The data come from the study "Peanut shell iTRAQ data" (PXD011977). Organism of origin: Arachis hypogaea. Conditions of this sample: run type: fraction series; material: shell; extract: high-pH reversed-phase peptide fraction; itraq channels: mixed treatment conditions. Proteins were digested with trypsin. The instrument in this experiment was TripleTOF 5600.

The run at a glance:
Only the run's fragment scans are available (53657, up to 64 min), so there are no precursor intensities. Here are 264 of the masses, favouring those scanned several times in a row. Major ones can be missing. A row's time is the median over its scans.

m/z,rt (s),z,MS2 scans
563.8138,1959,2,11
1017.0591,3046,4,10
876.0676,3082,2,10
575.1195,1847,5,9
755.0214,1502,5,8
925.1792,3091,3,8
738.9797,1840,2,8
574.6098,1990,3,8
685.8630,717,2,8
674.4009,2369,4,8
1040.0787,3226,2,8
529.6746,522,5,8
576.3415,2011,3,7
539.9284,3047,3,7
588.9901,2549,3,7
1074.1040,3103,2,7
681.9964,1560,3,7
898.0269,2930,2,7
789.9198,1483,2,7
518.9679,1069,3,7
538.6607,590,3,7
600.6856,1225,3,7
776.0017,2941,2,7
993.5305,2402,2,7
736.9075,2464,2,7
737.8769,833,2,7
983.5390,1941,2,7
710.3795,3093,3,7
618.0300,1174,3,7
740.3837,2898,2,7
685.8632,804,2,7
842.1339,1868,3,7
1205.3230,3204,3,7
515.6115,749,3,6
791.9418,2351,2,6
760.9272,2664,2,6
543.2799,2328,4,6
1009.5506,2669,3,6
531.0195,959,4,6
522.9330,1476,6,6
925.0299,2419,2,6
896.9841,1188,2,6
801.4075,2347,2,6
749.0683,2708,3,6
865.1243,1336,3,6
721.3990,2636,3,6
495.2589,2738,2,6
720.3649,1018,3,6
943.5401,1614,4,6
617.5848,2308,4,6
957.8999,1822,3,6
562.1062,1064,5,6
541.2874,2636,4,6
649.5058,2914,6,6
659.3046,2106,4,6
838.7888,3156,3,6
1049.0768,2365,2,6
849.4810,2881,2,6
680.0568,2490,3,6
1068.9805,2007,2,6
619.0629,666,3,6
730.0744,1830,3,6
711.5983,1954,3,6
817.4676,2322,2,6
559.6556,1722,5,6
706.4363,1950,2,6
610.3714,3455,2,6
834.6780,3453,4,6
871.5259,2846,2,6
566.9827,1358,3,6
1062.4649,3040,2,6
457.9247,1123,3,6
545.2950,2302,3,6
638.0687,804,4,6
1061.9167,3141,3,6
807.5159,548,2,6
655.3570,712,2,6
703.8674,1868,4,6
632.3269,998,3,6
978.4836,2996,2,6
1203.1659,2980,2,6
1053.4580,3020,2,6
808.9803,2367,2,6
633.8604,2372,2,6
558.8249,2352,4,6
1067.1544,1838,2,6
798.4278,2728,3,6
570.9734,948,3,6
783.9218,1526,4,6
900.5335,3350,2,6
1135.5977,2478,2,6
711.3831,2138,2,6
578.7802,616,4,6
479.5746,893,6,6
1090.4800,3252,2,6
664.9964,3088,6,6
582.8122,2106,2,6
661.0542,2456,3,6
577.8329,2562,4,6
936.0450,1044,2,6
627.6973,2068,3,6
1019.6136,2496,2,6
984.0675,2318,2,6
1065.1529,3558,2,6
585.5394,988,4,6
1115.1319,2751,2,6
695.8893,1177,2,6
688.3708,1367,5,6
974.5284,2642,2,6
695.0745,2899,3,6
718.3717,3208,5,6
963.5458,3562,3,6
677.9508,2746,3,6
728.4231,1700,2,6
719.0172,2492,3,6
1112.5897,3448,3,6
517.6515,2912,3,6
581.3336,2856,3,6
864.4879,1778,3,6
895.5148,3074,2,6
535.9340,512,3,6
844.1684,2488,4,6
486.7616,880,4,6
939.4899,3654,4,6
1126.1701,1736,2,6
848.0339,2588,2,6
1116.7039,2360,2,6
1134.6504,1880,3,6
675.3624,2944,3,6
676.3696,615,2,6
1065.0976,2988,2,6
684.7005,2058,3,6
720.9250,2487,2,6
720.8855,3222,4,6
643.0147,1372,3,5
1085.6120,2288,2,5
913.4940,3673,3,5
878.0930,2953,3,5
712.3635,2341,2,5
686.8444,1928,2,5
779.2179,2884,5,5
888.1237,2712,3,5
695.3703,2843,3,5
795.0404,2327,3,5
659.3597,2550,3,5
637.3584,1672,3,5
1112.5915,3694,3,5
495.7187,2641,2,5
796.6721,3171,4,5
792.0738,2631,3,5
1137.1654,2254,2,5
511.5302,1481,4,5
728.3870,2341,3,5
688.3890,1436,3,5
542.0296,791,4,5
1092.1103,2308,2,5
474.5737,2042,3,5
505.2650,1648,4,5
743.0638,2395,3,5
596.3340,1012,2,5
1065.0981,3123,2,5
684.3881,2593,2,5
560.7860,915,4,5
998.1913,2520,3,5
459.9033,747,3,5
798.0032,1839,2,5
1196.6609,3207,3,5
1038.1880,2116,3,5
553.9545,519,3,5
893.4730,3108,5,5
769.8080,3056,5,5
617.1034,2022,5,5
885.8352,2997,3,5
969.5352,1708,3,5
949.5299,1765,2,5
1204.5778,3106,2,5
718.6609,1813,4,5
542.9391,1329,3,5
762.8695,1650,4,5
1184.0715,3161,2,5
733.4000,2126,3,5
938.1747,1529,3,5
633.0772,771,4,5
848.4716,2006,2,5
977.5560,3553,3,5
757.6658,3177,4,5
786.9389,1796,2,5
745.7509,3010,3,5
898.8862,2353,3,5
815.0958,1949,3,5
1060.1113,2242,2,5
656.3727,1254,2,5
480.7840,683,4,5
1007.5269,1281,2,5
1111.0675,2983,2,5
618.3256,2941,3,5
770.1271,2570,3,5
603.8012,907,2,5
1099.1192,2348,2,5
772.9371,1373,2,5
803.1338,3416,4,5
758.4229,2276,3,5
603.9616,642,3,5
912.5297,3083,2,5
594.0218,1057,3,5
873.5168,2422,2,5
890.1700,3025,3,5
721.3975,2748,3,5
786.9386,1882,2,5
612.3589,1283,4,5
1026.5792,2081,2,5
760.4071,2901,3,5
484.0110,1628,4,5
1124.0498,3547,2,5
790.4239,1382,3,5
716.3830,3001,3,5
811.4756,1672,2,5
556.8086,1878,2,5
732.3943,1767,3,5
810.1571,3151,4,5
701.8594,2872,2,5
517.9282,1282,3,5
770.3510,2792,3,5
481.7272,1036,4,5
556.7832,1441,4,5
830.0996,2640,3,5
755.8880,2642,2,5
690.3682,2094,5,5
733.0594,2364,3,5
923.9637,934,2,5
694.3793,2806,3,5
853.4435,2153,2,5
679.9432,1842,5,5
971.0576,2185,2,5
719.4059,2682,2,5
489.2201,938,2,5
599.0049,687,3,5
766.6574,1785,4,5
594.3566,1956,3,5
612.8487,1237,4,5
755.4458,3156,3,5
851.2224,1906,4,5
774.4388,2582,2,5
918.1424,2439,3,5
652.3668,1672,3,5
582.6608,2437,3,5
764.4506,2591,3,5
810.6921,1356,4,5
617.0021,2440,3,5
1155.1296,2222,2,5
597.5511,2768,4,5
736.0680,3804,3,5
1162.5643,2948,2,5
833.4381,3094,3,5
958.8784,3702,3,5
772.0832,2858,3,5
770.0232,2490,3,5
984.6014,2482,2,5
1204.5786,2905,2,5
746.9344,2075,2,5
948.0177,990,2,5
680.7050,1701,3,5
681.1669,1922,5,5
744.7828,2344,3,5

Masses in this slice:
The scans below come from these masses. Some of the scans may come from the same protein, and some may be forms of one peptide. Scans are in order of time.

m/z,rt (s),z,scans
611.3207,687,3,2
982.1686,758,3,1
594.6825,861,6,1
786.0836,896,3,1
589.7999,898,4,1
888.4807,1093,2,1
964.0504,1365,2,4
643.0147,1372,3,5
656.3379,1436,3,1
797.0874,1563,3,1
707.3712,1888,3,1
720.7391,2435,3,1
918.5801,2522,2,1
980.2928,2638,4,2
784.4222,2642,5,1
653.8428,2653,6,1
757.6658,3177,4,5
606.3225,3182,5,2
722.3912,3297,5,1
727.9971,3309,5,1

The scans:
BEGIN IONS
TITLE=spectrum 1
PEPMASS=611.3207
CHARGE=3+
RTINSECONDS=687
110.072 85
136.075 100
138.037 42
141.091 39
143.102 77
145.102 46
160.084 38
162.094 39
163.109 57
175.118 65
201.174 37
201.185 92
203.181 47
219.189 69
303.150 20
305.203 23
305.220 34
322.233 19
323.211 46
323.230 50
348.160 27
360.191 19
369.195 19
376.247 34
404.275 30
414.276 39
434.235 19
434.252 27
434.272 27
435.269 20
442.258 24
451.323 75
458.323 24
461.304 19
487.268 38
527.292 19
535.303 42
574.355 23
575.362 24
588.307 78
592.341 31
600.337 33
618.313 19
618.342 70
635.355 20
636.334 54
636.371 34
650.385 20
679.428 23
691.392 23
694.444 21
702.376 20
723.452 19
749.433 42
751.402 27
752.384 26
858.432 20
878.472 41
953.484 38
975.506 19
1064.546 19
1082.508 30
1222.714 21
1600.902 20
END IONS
Annotated peaks:
175.118: y1
487.268: y4
588.307: y5
953.484: y8
1082.508: y9
434.252: b1
535.303: b2
749.433: b4
878.472: b5
369.195: y3-NH3
618.342: b3-H2O
136.075: imm Y
Best match: [iTRAQ8plex]-ETTIETTYTTNPR as its M+1 isotope (firm, 99%)

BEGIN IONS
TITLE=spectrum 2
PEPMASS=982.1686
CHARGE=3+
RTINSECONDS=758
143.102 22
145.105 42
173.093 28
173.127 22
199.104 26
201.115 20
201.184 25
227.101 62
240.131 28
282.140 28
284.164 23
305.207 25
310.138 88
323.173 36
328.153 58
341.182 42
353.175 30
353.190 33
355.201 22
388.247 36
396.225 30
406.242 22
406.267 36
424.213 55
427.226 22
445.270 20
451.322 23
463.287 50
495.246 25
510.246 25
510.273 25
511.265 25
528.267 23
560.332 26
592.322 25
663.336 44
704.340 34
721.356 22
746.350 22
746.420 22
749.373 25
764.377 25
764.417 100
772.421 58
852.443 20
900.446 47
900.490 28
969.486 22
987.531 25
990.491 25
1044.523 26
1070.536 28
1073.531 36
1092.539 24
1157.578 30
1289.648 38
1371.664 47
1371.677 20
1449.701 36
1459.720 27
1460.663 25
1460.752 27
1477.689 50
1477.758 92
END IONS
Annotated peaks:
704.340: y7
1044.523: y11
406.267: b1
463.287: b2
560.332: b3
772.421: b5
900.490: b7
987.531: b8
1289.648: b11
1477.689: b13
1449.701: y16-H2O
445.270: b2-H2O
969.486: b8-H2O
1070.536: b9-H2O
1157.578: b10-H2O
1459.720: b13-H2O
1460.663: b13-NH3
328.153: TPE internal
341.182: PAAT internal
427.226: PETV internal
528.267: PETVT internal
Best match: [iTRAQ8plex]-TGPPDGASTSNTSPPSAAPAATPETVTAS (good, 90%)

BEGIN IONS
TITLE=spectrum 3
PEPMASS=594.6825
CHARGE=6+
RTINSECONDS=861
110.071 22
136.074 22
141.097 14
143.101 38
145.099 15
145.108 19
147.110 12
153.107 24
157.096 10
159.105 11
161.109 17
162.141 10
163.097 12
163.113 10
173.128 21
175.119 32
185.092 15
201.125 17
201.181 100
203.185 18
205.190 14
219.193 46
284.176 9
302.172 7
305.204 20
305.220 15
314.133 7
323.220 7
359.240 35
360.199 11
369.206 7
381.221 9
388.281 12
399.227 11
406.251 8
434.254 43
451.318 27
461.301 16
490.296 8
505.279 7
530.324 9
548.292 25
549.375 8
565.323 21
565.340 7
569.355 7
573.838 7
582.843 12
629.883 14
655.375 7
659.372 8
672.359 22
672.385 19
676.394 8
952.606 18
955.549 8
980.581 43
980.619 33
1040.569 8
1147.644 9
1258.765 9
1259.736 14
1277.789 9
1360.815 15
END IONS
Annotated peaks:
175.119: y1
359.240: y3
672.359: y6
1258.765: y9
629.883: y9²⁺
434.254: b1
548.292: b2
980.581: b3
582.843: b5²⁺
1277.789: b6
530.324: b4-H2O²⁺
1147.644: b5-NH3
573.838: b5-H2O²⁺
1259.736: b6-H2O
1360.815: b7-H2O
952.606: a3
302.172: SIT internal
314.133: PTD internal
399.227: PSIT internal
Best match: [iTRAQ8plex]-ENK[iTRAQ8plex]PSITVIQGPK[iTRAQ8plex]PGK[iTRAQ8plex]PTDLAR (good, 90%)

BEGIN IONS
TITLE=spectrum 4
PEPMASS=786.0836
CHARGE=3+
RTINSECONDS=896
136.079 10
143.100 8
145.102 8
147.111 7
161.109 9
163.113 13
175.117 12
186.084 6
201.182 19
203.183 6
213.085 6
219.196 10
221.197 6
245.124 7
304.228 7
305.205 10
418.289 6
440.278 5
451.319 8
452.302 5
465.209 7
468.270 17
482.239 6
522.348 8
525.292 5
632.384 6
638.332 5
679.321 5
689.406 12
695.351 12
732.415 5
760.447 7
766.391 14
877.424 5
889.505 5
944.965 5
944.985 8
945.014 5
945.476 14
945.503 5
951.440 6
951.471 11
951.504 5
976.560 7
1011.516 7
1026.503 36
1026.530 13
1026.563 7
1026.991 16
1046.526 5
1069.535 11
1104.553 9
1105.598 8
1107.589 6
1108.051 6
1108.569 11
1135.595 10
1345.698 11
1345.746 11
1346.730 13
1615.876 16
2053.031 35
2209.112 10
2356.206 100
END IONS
Annotated peaks:
175.117: y1
482.239: y4
638.332: y6
695.351: y7
766.391: y8
951.471: y10
1135.595: y12
1345.746: y14
1615.876: y17
944.985: y20²⁺
468.270: b1
525.292: b2
1011.516: b7
1108.569: b8
245.124: y2-NH3
465.209: y4-NH3
877.424: y9-NH3
1046.526: y11-H2O
440.278: a1
136.079: imm Y
Best match: [iTRAQ8plex]-YGSEGGRPLALGQAGGVGYSR (firm, 99%)

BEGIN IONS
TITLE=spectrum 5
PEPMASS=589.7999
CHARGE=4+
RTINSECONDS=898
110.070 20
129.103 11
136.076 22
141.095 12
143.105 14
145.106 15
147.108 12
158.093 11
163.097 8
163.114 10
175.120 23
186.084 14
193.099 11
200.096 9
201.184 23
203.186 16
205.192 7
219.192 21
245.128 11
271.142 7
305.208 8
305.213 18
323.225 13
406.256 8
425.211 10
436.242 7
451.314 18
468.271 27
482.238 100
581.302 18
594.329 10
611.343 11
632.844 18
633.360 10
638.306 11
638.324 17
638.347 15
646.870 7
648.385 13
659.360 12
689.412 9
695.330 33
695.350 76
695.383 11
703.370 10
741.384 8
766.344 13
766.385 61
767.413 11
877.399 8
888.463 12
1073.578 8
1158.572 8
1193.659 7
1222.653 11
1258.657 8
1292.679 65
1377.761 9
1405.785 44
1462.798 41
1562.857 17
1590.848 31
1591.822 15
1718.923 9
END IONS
The same neutral mass as scan 4, at another charge and at about the same time. Recurring here: that scan's b1, y1, y4, y6, y7 and y8.
Annotated peaks:
175.120: y1
425.211: y3
482.238: y4
581.302: y5
638.324: y6
695.350: y7
766.385: y8
468.271: b1
741.384: b4
1292.679: b10
1405.785: b11
1462.798: b12
1590.848: b13
1718.923: b15
888.463: b16²⁺
158.093: y1-NH3
245.128: y2-NH3
877.399: y9-NH3
594.329: b3-H2O
1562.857: a13
271.142: GGVG internal
136.076: imm Y
305.213: tag ion
Best match: [iTRAQ8plex]-YGSEGGRPLALGQAGGVGYSR (firm, 99%)

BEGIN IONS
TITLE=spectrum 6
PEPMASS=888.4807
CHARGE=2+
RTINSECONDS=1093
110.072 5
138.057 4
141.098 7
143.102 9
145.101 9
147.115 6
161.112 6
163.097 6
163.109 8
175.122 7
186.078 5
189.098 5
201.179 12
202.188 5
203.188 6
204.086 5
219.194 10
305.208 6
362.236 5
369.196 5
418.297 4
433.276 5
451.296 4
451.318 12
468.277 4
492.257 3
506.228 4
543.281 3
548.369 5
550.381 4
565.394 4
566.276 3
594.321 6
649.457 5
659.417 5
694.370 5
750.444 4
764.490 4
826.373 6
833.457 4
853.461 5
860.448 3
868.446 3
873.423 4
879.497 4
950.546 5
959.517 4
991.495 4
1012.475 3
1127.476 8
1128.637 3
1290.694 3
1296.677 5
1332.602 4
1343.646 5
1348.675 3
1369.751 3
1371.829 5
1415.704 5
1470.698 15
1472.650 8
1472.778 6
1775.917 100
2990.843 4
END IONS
Annotated peaks:
451.318: y1
550.381: y2
649.457: y3
764.490: y4
950.546: y5
468.277: b1
826.373: b4
1012.475: b5
1127.476: b6
Best match: [iTRAQ8plex]-YENDWN[Deamidated]VVK[iTRAQ8plex] (fair, 80%)

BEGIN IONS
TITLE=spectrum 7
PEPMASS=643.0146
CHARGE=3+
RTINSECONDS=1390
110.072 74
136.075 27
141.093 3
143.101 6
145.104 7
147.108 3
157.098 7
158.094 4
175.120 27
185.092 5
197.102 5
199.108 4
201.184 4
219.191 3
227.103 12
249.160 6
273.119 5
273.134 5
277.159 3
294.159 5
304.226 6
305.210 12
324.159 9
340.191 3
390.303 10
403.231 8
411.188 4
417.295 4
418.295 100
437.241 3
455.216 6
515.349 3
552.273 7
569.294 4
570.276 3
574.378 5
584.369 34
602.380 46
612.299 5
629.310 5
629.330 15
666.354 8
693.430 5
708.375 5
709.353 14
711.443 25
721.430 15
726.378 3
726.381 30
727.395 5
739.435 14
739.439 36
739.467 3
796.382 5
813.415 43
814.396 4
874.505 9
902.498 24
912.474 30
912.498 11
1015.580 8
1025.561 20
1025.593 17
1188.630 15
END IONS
Annotated peaks:
175.120: y1
403.231: y3
629.330: y5
726.378: y6
813.415: y7
912.474: y8
1025.561: y9
1188.630: y10
418.295: b1
515.349: b2
602.380: b3
739.439: b4
902.498: b5
1015.580: b6
158.094: y1-NH3
273.119: y2-NH3
612.299: y5-NH3
708.375: y6-H2O
709.353: y6-NH3
796.382: y7-NH3
584.369: b3-H2O
721.430: b4-H2O
390.303: a1
574.378: a3
711.443: a4
874.505: a5
157.098: PS-CO internal
185.092: PS internal
199.108: PE-CO internal
227.103: PE internal
411.188: SPPE internal
437.241: PPEI internal
455.216: PEID internal
110.072: imm H
136.075: imm Y
305.210: tag ion
Best match: [iTRAQ8plex]-LPSHYLVSPPEIDR (firm, 99%)

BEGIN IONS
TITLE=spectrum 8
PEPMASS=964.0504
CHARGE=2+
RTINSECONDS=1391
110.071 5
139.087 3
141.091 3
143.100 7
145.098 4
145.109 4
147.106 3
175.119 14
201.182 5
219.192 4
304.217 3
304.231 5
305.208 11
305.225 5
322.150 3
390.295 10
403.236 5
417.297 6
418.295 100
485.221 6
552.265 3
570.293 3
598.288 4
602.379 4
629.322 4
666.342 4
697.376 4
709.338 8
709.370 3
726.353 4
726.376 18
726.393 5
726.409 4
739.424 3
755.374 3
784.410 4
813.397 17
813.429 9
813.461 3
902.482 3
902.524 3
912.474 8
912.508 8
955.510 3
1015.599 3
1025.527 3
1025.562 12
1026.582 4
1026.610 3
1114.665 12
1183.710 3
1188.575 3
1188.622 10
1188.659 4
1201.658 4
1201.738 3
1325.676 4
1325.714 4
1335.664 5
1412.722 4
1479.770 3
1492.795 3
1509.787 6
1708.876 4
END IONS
The same neutral mass as scan 7, at another charge and at about the same time. Shared peaks include scan 7's y1, y3, y5, y6, y7, y8, y9 and y10.
Annotated peaks:
175.119: y1
403.236: y3
629.322: y5
726.376: y6
813.397: y7
912.474: y8
1025.562: y9
1188.622: y10
1325.676: y11
1412.722: y12
1509.787: y13
755.374: y13²⁺
418.295: b1
602.379: b3
1015.599: b6
1114.665: b7
709.338: y6-NH3
390.295: a1
955.510: p-NH3²⁺
322.150: PSH internal
552.265: PPEID internal
110.071: imm H
Best match: [iTRAQ8plex]-LPSHYLVSPPEIDR (firm, 99%)

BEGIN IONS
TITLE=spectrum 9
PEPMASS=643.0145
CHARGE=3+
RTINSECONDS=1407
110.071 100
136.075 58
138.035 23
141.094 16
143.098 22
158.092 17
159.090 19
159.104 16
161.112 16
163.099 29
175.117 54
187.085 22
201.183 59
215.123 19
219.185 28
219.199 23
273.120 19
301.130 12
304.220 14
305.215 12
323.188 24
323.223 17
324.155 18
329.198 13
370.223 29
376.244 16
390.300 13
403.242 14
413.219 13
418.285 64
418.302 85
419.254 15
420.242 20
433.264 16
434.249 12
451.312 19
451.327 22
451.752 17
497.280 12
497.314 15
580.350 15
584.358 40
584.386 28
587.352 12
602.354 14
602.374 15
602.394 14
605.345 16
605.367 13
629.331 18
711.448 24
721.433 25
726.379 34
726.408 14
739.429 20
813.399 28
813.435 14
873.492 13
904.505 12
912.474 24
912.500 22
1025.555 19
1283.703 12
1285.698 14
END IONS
Same precursor as scan 7 and at about the same time. The peaks in common include scan 7's b3, b4, y1, y5, y6, y7, y8 and y9.
Annotated peaks:
175.117: y1
629.331: y5
726.379: y6
813.399: y7
912.474: y8
1025.555: y9
418.302: b1
602.374: b3
739.429: b4
370.223: b4²⁺
451.752: b5²⁺
158.092: y1-NH3
273.120: y2-NH3
584.358: b3-H2O
721.433: b4-H2O
390.300: a1
324.155: PPE internal
110.071: imm H
136.075: imm Y
Best match: [iTRAQ8plex]-LPSHYLVSPPEIDR (firm, 99%)

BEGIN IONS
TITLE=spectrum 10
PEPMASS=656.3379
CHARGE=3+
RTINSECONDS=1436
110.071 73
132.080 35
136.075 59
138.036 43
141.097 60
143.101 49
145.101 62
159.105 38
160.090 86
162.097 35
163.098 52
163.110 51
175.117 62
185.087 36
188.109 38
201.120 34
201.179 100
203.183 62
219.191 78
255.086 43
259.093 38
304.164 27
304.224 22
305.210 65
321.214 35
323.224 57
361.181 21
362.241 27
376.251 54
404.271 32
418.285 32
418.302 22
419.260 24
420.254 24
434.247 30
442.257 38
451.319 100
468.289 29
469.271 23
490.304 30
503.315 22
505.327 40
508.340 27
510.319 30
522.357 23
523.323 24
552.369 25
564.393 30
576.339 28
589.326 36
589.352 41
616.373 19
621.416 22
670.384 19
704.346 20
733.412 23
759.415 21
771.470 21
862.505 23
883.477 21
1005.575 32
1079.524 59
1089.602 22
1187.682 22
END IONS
Annotated peaks:
175.117: y1
304.164: y2
361.181: y3
469.271: y6²⁺
362.241: b1
419.260: b2
Best match: [iTRAQ8plex]-GGFSTM[Oxidation]EK[iTRAQ8plex]SGGER (tentative, 45%)

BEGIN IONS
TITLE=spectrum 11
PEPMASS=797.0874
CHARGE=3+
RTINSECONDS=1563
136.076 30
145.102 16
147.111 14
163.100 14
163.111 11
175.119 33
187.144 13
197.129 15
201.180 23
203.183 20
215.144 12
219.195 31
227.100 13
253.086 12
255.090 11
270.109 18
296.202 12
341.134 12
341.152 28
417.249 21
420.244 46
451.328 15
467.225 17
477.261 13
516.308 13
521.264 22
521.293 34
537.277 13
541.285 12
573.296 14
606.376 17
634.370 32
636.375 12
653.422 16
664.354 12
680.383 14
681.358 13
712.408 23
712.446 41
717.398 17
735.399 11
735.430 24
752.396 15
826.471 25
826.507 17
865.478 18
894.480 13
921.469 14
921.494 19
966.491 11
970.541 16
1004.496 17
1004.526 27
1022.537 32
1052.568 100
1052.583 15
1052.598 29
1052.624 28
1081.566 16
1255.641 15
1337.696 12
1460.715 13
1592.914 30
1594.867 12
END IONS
Annotated peaks:
175.119: y1
417.249: y3
516.308: y4
712.446: y6
826.471: y7
1052.568: y9
420.244: b1
521.293: b2
634.370: b3
735.430: b4
921.494: b6
1022.537: b7
1337.696: b10
717.398: b4-H2O
1004.526: b7-H2O
606.376: a3
296.202: PVV internal
Best match: [iTRAQ8plex]-DTITGETLSDPENPVVLER (firm, 99%)

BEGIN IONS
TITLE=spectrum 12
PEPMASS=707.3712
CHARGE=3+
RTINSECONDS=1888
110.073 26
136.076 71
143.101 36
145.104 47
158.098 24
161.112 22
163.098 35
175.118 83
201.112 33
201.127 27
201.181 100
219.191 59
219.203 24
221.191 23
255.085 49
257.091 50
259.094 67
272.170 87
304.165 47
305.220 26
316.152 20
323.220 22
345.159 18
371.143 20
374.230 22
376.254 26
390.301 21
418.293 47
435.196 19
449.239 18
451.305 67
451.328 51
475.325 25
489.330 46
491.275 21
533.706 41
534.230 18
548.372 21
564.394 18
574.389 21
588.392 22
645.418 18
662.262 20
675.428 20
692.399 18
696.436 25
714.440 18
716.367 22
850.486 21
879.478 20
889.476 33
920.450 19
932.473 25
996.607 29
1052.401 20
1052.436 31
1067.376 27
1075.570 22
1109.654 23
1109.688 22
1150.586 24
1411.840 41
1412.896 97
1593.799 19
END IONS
Annotated peaks:
175.118: y1
272.170: y2
418.293: b1
489.330: b2
588.392: b3
675.428: b4
1075.570: b8
390.301: a1
Best match: [iTRAQ8plex]-LAVSVDEGISEESIDPR (good, 90%)

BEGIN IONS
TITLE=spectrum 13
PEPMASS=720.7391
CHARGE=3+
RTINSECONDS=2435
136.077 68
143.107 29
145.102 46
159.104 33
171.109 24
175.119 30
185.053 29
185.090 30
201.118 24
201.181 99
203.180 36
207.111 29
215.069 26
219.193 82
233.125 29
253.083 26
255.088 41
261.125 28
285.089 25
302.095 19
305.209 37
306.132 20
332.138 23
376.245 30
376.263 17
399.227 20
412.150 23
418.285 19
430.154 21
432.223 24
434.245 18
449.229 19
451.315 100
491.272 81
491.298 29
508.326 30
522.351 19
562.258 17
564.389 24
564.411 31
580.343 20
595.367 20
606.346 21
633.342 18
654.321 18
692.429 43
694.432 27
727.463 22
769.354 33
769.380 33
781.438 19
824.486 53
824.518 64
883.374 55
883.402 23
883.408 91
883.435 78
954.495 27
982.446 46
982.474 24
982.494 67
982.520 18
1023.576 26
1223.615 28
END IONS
Annotated peaks:
451.315: y1
564.411: y2
727.463: y3
824.518: y4
376.245: b1
491.272: b2
769.354: b4
883.408: b5
982.474: b6
1223.615: b9
136.077: imm Y
305.209: tag ion
Best match: [iTRAQ8plex]-ADYDNVIGALPYLK[iTRAQ8plex] (firm, 99%)

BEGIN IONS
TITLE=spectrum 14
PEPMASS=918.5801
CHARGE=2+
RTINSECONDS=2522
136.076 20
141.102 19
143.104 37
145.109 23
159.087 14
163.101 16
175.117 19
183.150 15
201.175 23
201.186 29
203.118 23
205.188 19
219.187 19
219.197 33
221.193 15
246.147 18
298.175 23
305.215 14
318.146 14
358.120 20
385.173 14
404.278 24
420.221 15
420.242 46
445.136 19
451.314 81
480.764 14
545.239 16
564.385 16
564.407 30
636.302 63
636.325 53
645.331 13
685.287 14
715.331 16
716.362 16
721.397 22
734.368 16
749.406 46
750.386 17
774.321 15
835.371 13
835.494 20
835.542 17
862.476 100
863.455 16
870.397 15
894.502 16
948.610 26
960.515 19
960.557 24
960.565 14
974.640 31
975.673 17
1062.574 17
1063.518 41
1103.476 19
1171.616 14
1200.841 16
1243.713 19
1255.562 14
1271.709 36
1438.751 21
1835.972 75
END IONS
Annotated peaks:
451.314: y1
564.407: y2
974.640: y6
1200.841: y8
420.242: b1
636.325: b3
749.406: b4
862.476: b5
305.215: tag ion
Best match: [iTRAQ8plex]-DTDLLPSLILK[iTRAQ8plex] (firm, 99%)

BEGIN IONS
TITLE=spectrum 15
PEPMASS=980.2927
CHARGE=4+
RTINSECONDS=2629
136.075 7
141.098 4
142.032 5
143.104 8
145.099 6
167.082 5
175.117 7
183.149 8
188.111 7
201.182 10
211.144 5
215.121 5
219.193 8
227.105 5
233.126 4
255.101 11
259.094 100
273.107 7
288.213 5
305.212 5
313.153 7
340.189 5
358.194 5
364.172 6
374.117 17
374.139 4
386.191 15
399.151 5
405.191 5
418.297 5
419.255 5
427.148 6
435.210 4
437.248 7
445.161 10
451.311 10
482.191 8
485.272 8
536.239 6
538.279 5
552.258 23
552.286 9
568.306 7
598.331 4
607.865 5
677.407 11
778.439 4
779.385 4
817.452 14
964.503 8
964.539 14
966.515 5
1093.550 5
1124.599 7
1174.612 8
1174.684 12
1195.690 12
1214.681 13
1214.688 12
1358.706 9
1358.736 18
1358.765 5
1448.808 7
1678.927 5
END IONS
Annotated peaks:
175.117: y1
817.452: y9
964.503: y10
1358.736: y14
1195.690: b5
598.331: b5²⁺
1448.808: b8
1124.599: b15²⁺
1678.927: b10-H2O
305.212: tag ion
Best match: [iTRAQ8plex]-EK[iTRAQ8plex]EEAPVGFTPPELDPNTPSPIFGGSTGGLLR (tentative, 60%)

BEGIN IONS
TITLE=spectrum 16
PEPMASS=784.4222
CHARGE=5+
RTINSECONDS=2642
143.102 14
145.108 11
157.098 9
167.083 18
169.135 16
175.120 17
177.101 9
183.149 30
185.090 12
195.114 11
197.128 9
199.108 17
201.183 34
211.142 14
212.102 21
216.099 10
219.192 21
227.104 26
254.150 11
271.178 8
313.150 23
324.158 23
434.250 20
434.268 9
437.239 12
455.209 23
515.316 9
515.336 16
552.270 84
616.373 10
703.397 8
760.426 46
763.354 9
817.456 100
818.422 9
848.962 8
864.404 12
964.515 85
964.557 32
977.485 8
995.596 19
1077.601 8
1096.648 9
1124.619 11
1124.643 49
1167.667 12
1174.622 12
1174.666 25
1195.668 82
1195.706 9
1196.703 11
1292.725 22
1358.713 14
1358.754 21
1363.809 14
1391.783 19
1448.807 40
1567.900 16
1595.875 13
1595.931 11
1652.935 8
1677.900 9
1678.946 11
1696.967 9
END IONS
Annotated peaks:
175.120: y1
515.336: y5
616.373: y6
703.397: y7
760.426: y8
817.456: y9
964.515: y10
1077.601: y11
1174.666: y12
1358.754: y14
434.250: b1
995.596: b3
1124.643: b4
1195.668: b5
1292.725: b6
1391.783: b7
1448.807: b8
1595.875: b9
1696.967: b10
848.962: b10²⁺
1124.619: b15²⁺
271.178: y2-NH3
1678.946: b10-H2O
1096.648: a4
157.098: VG internal
169.135: PV-CO internal
183.149: PI-CO internal
185.090: PS internal
197.128: PV internal
199.108: TP internal
211.142: PI internal
212.102: PN internal
216.099: NT internal
254.150: PVG internal
313.150: PNT internal
437.239: PPEL internal
455.209: PELD internal
Best match: [iTRAQ8plex]-EK[iTRAQ8plex]EEAPVGFTPPELDPNTPSPIFGGSTGGLLR (firm, 99%)

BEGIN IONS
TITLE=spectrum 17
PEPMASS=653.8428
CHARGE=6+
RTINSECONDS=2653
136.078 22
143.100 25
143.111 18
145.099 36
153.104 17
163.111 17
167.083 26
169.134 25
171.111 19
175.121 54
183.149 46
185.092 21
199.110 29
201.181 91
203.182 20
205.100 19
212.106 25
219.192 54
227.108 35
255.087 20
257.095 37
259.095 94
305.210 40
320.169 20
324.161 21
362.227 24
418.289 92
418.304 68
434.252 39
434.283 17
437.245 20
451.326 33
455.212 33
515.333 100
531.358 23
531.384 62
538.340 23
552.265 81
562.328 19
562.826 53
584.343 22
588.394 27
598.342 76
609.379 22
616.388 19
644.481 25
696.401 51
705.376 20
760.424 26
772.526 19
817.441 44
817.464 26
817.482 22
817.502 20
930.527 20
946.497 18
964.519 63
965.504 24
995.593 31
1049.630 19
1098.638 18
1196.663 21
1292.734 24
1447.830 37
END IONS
Same neutral mass as scan 16, at another charge and at about the same time. Recurring here: that scan's b3, b6, y1, y5, y6, y8, y9 and y10.
Annotated peaks:
175.121: y1
515.333: y5
616.388: y6
760.424: y8
817.441: y9
964.519: y10
434.252: b1
995.593: b3
562.826: b4²⁺
598.342: b5²⁺
1292.734: b6
696.401: b7²⁺
946.497: y10-H2O
455.212: PELD internal
552.265: PPELD internal
305.210: tag ion
Best match: [iTRAQ8plex]-EK[iTRAQ8plex]EEAPVGFTPPELDPNTPSPIFGGSTGGLLR (good, 90%)

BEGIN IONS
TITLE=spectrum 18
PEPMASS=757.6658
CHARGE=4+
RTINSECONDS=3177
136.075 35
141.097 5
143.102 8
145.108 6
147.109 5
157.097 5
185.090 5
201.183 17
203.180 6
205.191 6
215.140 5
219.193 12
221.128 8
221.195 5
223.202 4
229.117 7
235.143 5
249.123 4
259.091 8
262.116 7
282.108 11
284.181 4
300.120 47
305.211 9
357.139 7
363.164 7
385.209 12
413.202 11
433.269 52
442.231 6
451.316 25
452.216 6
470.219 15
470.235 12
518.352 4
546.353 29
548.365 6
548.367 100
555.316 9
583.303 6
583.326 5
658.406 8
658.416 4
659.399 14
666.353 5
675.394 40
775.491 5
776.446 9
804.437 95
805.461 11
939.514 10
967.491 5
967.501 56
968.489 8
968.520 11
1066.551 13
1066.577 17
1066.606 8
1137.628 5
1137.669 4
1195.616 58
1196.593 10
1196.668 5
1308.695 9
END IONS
Annotated peaks:
451.316: y1
548.367: y2
775.491: y4
433.269: b1
546.353: b2
675.394: b3
804.437: b4
967.501: b5
1066.577: b6
1195.616: b7
1308.695: b8
658.416: y3-H2O
659.399: y3-NH3
518.352: a2
776.446: a4
157.097: PS-CO internal
185.090: PS internal
215.140: IT internal
221.128: TF-CO internal
229.117: VE internal
249.123: TF internal
259.091: EE internal
262.116: FN internal
282.108: PSD-H2O internal
300.120: PSD internal
363.164: TFN internal
413.202: IPSD internal
470.219: PSDIG internal
583.303: PSDIGI internal
136.075: imm Y
305.211: tag ion
Best match: [iTRAQ8plex]-QLEEYVEIPSDIGITFNVQPK[iTRAQ8plex] (firm, 99%)

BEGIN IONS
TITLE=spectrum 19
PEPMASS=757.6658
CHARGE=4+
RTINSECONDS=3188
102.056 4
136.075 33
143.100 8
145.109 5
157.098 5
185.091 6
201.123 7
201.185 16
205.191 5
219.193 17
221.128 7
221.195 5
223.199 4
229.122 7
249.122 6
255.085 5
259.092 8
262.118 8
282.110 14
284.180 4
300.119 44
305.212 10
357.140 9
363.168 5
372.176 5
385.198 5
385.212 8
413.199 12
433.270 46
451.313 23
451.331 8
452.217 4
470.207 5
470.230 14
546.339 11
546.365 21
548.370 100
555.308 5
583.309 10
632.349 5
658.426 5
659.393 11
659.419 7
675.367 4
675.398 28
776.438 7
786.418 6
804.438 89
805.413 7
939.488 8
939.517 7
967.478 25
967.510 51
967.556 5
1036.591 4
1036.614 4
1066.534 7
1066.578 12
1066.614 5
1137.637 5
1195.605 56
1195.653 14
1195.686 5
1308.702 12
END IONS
Same precursor as scan 18 and at about the same time. The peaks in common include that scan's b3, b4, b5, b6, b7, b8, y1 and y2.
Annotated peaks:
451.313: y1
548.370: y2
1036.614: y6
1137.637: y7
433.270: b1
546.365: b2
675.398: b3
804.438: b4
967.510: b5
1066.578: b6
1195.605: b7
1308.702: b8
659.393: y3-NH3
786.418: b4-H2O
157.098: PS-CO internal
185.091: PS internal
221.128: TF-CO internal
249.122: TF internal
259.092: EE internal
262.118: FN internal
282.110: PSD-H2O internal
300.119: PSD internal
363.168: TFN internal
372.176: LEE internal
583.309: PSDIGI internal
102.056: imm E
136.075: imm Y
305.212: tag ion
Best match: [iTRAQ8plex]-QLEEYVEIPSDIGITFNVQPK[iTRAQ8plex] (firm, 99%)

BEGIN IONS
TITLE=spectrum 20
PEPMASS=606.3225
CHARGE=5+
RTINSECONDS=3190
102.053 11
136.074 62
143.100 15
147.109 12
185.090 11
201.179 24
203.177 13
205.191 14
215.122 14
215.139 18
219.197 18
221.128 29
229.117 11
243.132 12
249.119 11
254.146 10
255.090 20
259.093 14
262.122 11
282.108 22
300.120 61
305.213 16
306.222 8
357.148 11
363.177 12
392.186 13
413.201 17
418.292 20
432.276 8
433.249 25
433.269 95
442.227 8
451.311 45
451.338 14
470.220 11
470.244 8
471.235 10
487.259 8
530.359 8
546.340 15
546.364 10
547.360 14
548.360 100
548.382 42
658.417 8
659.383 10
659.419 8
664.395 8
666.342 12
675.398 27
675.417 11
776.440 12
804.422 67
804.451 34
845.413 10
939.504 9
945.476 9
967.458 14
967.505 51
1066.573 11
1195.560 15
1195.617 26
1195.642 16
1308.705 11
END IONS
Same neutral mass as scan 18, in a different charge state and at about the same time. The peaks in common include scan 18's b2, b3, b4, b5, b6, b7, b8 and y1.
Annotated peaks:
451.311: y1
433.269: b1
546.364: b2
675.398: b3
804.451: b4
967.505: b5
1066.573: b6
1195.617: b7
1308.705: b8
530.359: y2-H2O
658.417: y3-H2O
939.504: a5
282.108: PSD-H2O internal
300.120: PSD internal
413.201: IPSD internal
136.074: imm Y
305.213: tag ion
Best match: [iTRAQ8plex]-QLEEYVEIPSDIGITFNVQPK[iTRAQ8plex] (good, 90%)

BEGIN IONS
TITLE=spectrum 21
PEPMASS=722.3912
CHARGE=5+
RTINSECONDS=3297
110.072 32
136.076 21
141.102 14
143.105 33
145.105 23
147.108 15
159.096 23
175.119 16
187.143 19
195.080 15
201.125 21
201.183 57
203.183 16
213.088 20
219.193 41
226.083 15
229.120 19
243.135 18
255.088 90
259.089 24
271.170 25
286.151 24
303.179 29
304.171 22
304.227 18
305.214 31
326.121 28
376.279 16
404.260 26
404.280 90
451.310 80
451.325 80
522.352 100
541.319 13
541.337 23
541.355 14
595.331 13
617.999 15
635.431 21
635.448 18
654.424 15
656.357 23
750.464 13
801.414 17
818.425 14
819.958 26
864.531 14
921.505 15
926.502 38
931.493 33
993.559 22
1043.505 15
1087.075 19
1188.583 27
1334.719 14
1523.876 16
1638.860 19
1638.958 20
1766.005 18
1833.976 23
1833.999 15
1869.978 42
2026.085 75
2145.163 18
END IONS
Annotated peaks:
522.352: y2
635.448: y3
750.464: y4
993.559: y6
404.280: b1
541.337: b2
271.170: b2²⁺
654.424: b3
656.357: b9²⁺
1523.876: b11
819.958: b12²⁺
1869.978: b15
2026.085: b17
1087.075: b18²⁺
595.331: y8-H2O²⁺
926.502: b15-H2O²⁺
376.279: a1
110.072: imm H
305.214: tag ion
Best match: [iTRAQ8plex]-VHILTDGRDVLDGSSVGFVETLENDLAK[iTRAQ8plex] (firm, 99%)

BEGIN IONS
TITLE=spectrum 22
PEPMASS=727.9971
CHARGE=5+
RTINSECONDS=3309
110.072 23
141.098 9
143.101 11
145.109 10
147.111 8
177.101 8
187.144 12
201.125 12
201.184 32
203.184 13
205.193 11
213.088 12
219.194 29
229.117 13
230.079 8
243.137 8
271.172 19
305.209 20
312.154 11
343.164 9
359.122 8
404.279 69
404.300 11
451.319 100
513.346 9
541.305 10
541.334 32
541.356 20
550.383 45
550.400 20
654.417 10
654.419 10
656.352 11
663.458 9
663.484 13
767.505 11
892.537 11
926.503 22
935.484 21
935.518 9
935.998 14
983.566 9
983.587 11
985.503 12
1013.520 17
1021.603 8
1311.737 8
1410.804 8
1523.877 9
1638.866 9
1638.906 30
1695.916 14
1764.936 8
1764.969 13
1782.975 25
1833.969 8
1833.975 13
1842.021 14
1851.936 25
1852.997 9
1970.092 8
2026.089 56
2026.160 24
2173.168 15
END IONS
Annotated peaks:
451.319: y1
550.383: y2
663.458: y3
892.537: y5
1021.603: y6
404.279: b1
541.334: b2
271.172: b2²⁺
654.419: b3
767.505: b4
983.587: b6
1311.737: b9
1410.804: b10
1523.877: b11
1638.906: b12
1695.916: b13
1782.975: b14
935.518: b15²⁺
2026.089: b17
2173.168: b18
1764.969: b14-H2O
1852.997: b15-NH3
926.503: b15-H2O²⁺
513.346: a2
229.117: LD internal
110.072: imm H
305.209: tag ion
Best match: [iTRAQ8plex]-VHILTDGRDVLDGSSVGFVETLENDLVK[iTRAQ8plex] (firm, 99%)

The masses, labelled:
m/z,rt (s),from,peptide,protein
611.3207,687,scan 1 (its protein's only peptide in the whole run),[iTRAQ8plex]-ETTIETTYTTNPR as its M+1 isotope,Uncharacterized protein (A0A445DKS0) (rests on one peptide)
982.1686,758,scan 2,[iTRAQ8plex]-TGPPDGASTSNTSPPSAAPAATPETVTAS,Clathrin light chain (A0A445EBD8)
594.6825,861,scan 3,[iTRAQ8plex]-ENK[iTRAQ8plex]PSITVIQGPK[iTRAQ8plex]PGK[iTRAQ8plex]PTDLAR,a variant or close relative of Clathrin light chain (A0A445EBD8)
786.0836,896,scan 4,[iTRAQ8plex]-YGSEGGRPLALGQAGGVGYSR,Eukaryotic translation initiation factor 3 subunit C (A0A445CM22)
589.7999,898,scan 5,[iTRAQ8plex]-YGSEGGRPLALGQAGGVGYSR,Eukaryotic translation initiation factor 3 subunit C (A0A445CM22)
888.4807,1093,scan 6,[iTRAQ8plex]-YENDWN[Deamidated]VVK[iTRAQ8plex] (uncertain),"2,3-bisphosphoglycerate-independent phosphoglycerate mutase (A0A445DE35), if the peptide is right"
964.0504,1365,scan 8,[iTRAQ8plex]-LPSHYLVSPPEIDR,"2,3-bisphosphoglycerate-independent phosphoglycerate mutase (A0A445DE35)"
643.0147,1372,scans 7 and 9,[iTRAQ8plex]-LPSHYLVSPPEIDR,"2,3-bisphosphoglycerate-independent phosphoglycerate mutase (A0A445DE35)"
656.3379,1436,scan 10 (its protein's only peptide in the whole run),[iTRAQ8plex]-GGFSTM[Oxidation]EK[iTRAQ8plex]SGGER (only a guess),"Uncharacterized protein (A0A445EAK4), if the peptide is right (rests on one peptide)"
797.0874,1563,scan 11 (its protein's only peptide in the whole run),[iTRAQ8plex]-DTITGETLSDPENPVVLER,"Elongation factor G, chloroplastic (A0A445ASQ8) (rests on one peptide)"
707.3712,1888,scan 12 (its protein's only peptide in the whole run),[iTRAQ8plex]-LAVSVDEGISEESIDPR,Calcium-transporting ATPase (A0A444YHK9) (rests on one peptide)
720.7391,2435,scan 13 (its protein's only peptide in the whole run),[iTRAQ8plex]-ADYDNVIGALPYLK[iTRAQ8plex],50S ribosomal protein L35 (A0A445AVC5) (rests on one peptide)
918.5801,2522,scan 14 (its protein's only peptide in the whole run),[iTRAQ8plex]-DTDLLPSLILK[iTRAQ8plex],(+)-neomenthol dehydrogenase (A0A445EH43) (rests on one peptide)
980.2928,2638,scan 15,[iTRAQ8plex]-EK[iTRAQ8plex]EEAPVGFTPPELDPNTPSPIFGGSTGGLLR (uncertain),"Photosystem I reaction center subunit II, chloroplastic (A0A444XGJ6), if the peptide is right"
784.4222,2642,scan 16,[iTRAQ8plex]-EK[iTRAQ8plex]EEAPVGFTPPELDPNTPSPIFGGSTGGLLR,"Photosystem I reaction center subunit II, chloroplastic (A0A444XGJ6)"
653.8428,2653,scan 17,[iTRAQ8plex]-EK[iTRAQ8plex]EEAPVGFTPPELDPNTPSPIFGGSTGGLLR,"Photosystem I reaction center subunit II, chloroplastic (A0A444XGJ6)"
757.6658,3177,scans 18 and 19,[iTRAQ8plex]-QLEEYVEIPSDIGITFNVQPK[iTRAQ8plex],"2,3-bisphosphoglycerate-independent phosphoglycerate mutase (A0A445DE35)"
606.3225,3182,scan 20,[iTRAQ8plex]-QLEEYVEIPSDIGITFNVQPK[iTRAQ8plex],"2,3-bisphosphoglycerate-independent phosphoglycerate mutase (A0A445DE35)"
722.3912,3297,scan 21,[iTRAQ8plex]-VHILTDGRDVLDGSSVGFVETLENDLAK[iTRAQ8plex],"2,3-bisphosphoglycerate-independent phosphoglycerate mutase (A0A445DE35)"
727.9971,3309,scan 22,[iTRAQ8plex]-VHILTDGRDVLDGSSVGFVETLENDLVK[iTRAQ8plex],"a variant or close relative of 2,3-bisphosphoglycerate-independent phosphoglycerate mutase (A0A445DE35)"

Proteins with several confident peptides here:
- Scans 2 and 3: 2 peptides of Clathrin light chain (Ahy_A02g006769, A0A445EBD8) or of its close relatives.
- Scans 7, 8, 9, 18, 19, 20, 21 and 22: 4 peptides of 2,3-bisphosphoglycerate-independent phosphoglycerate mutase (Ahy_A04g018609, A0A445DE35) or of its close relatives. Scan 6 may belong here too.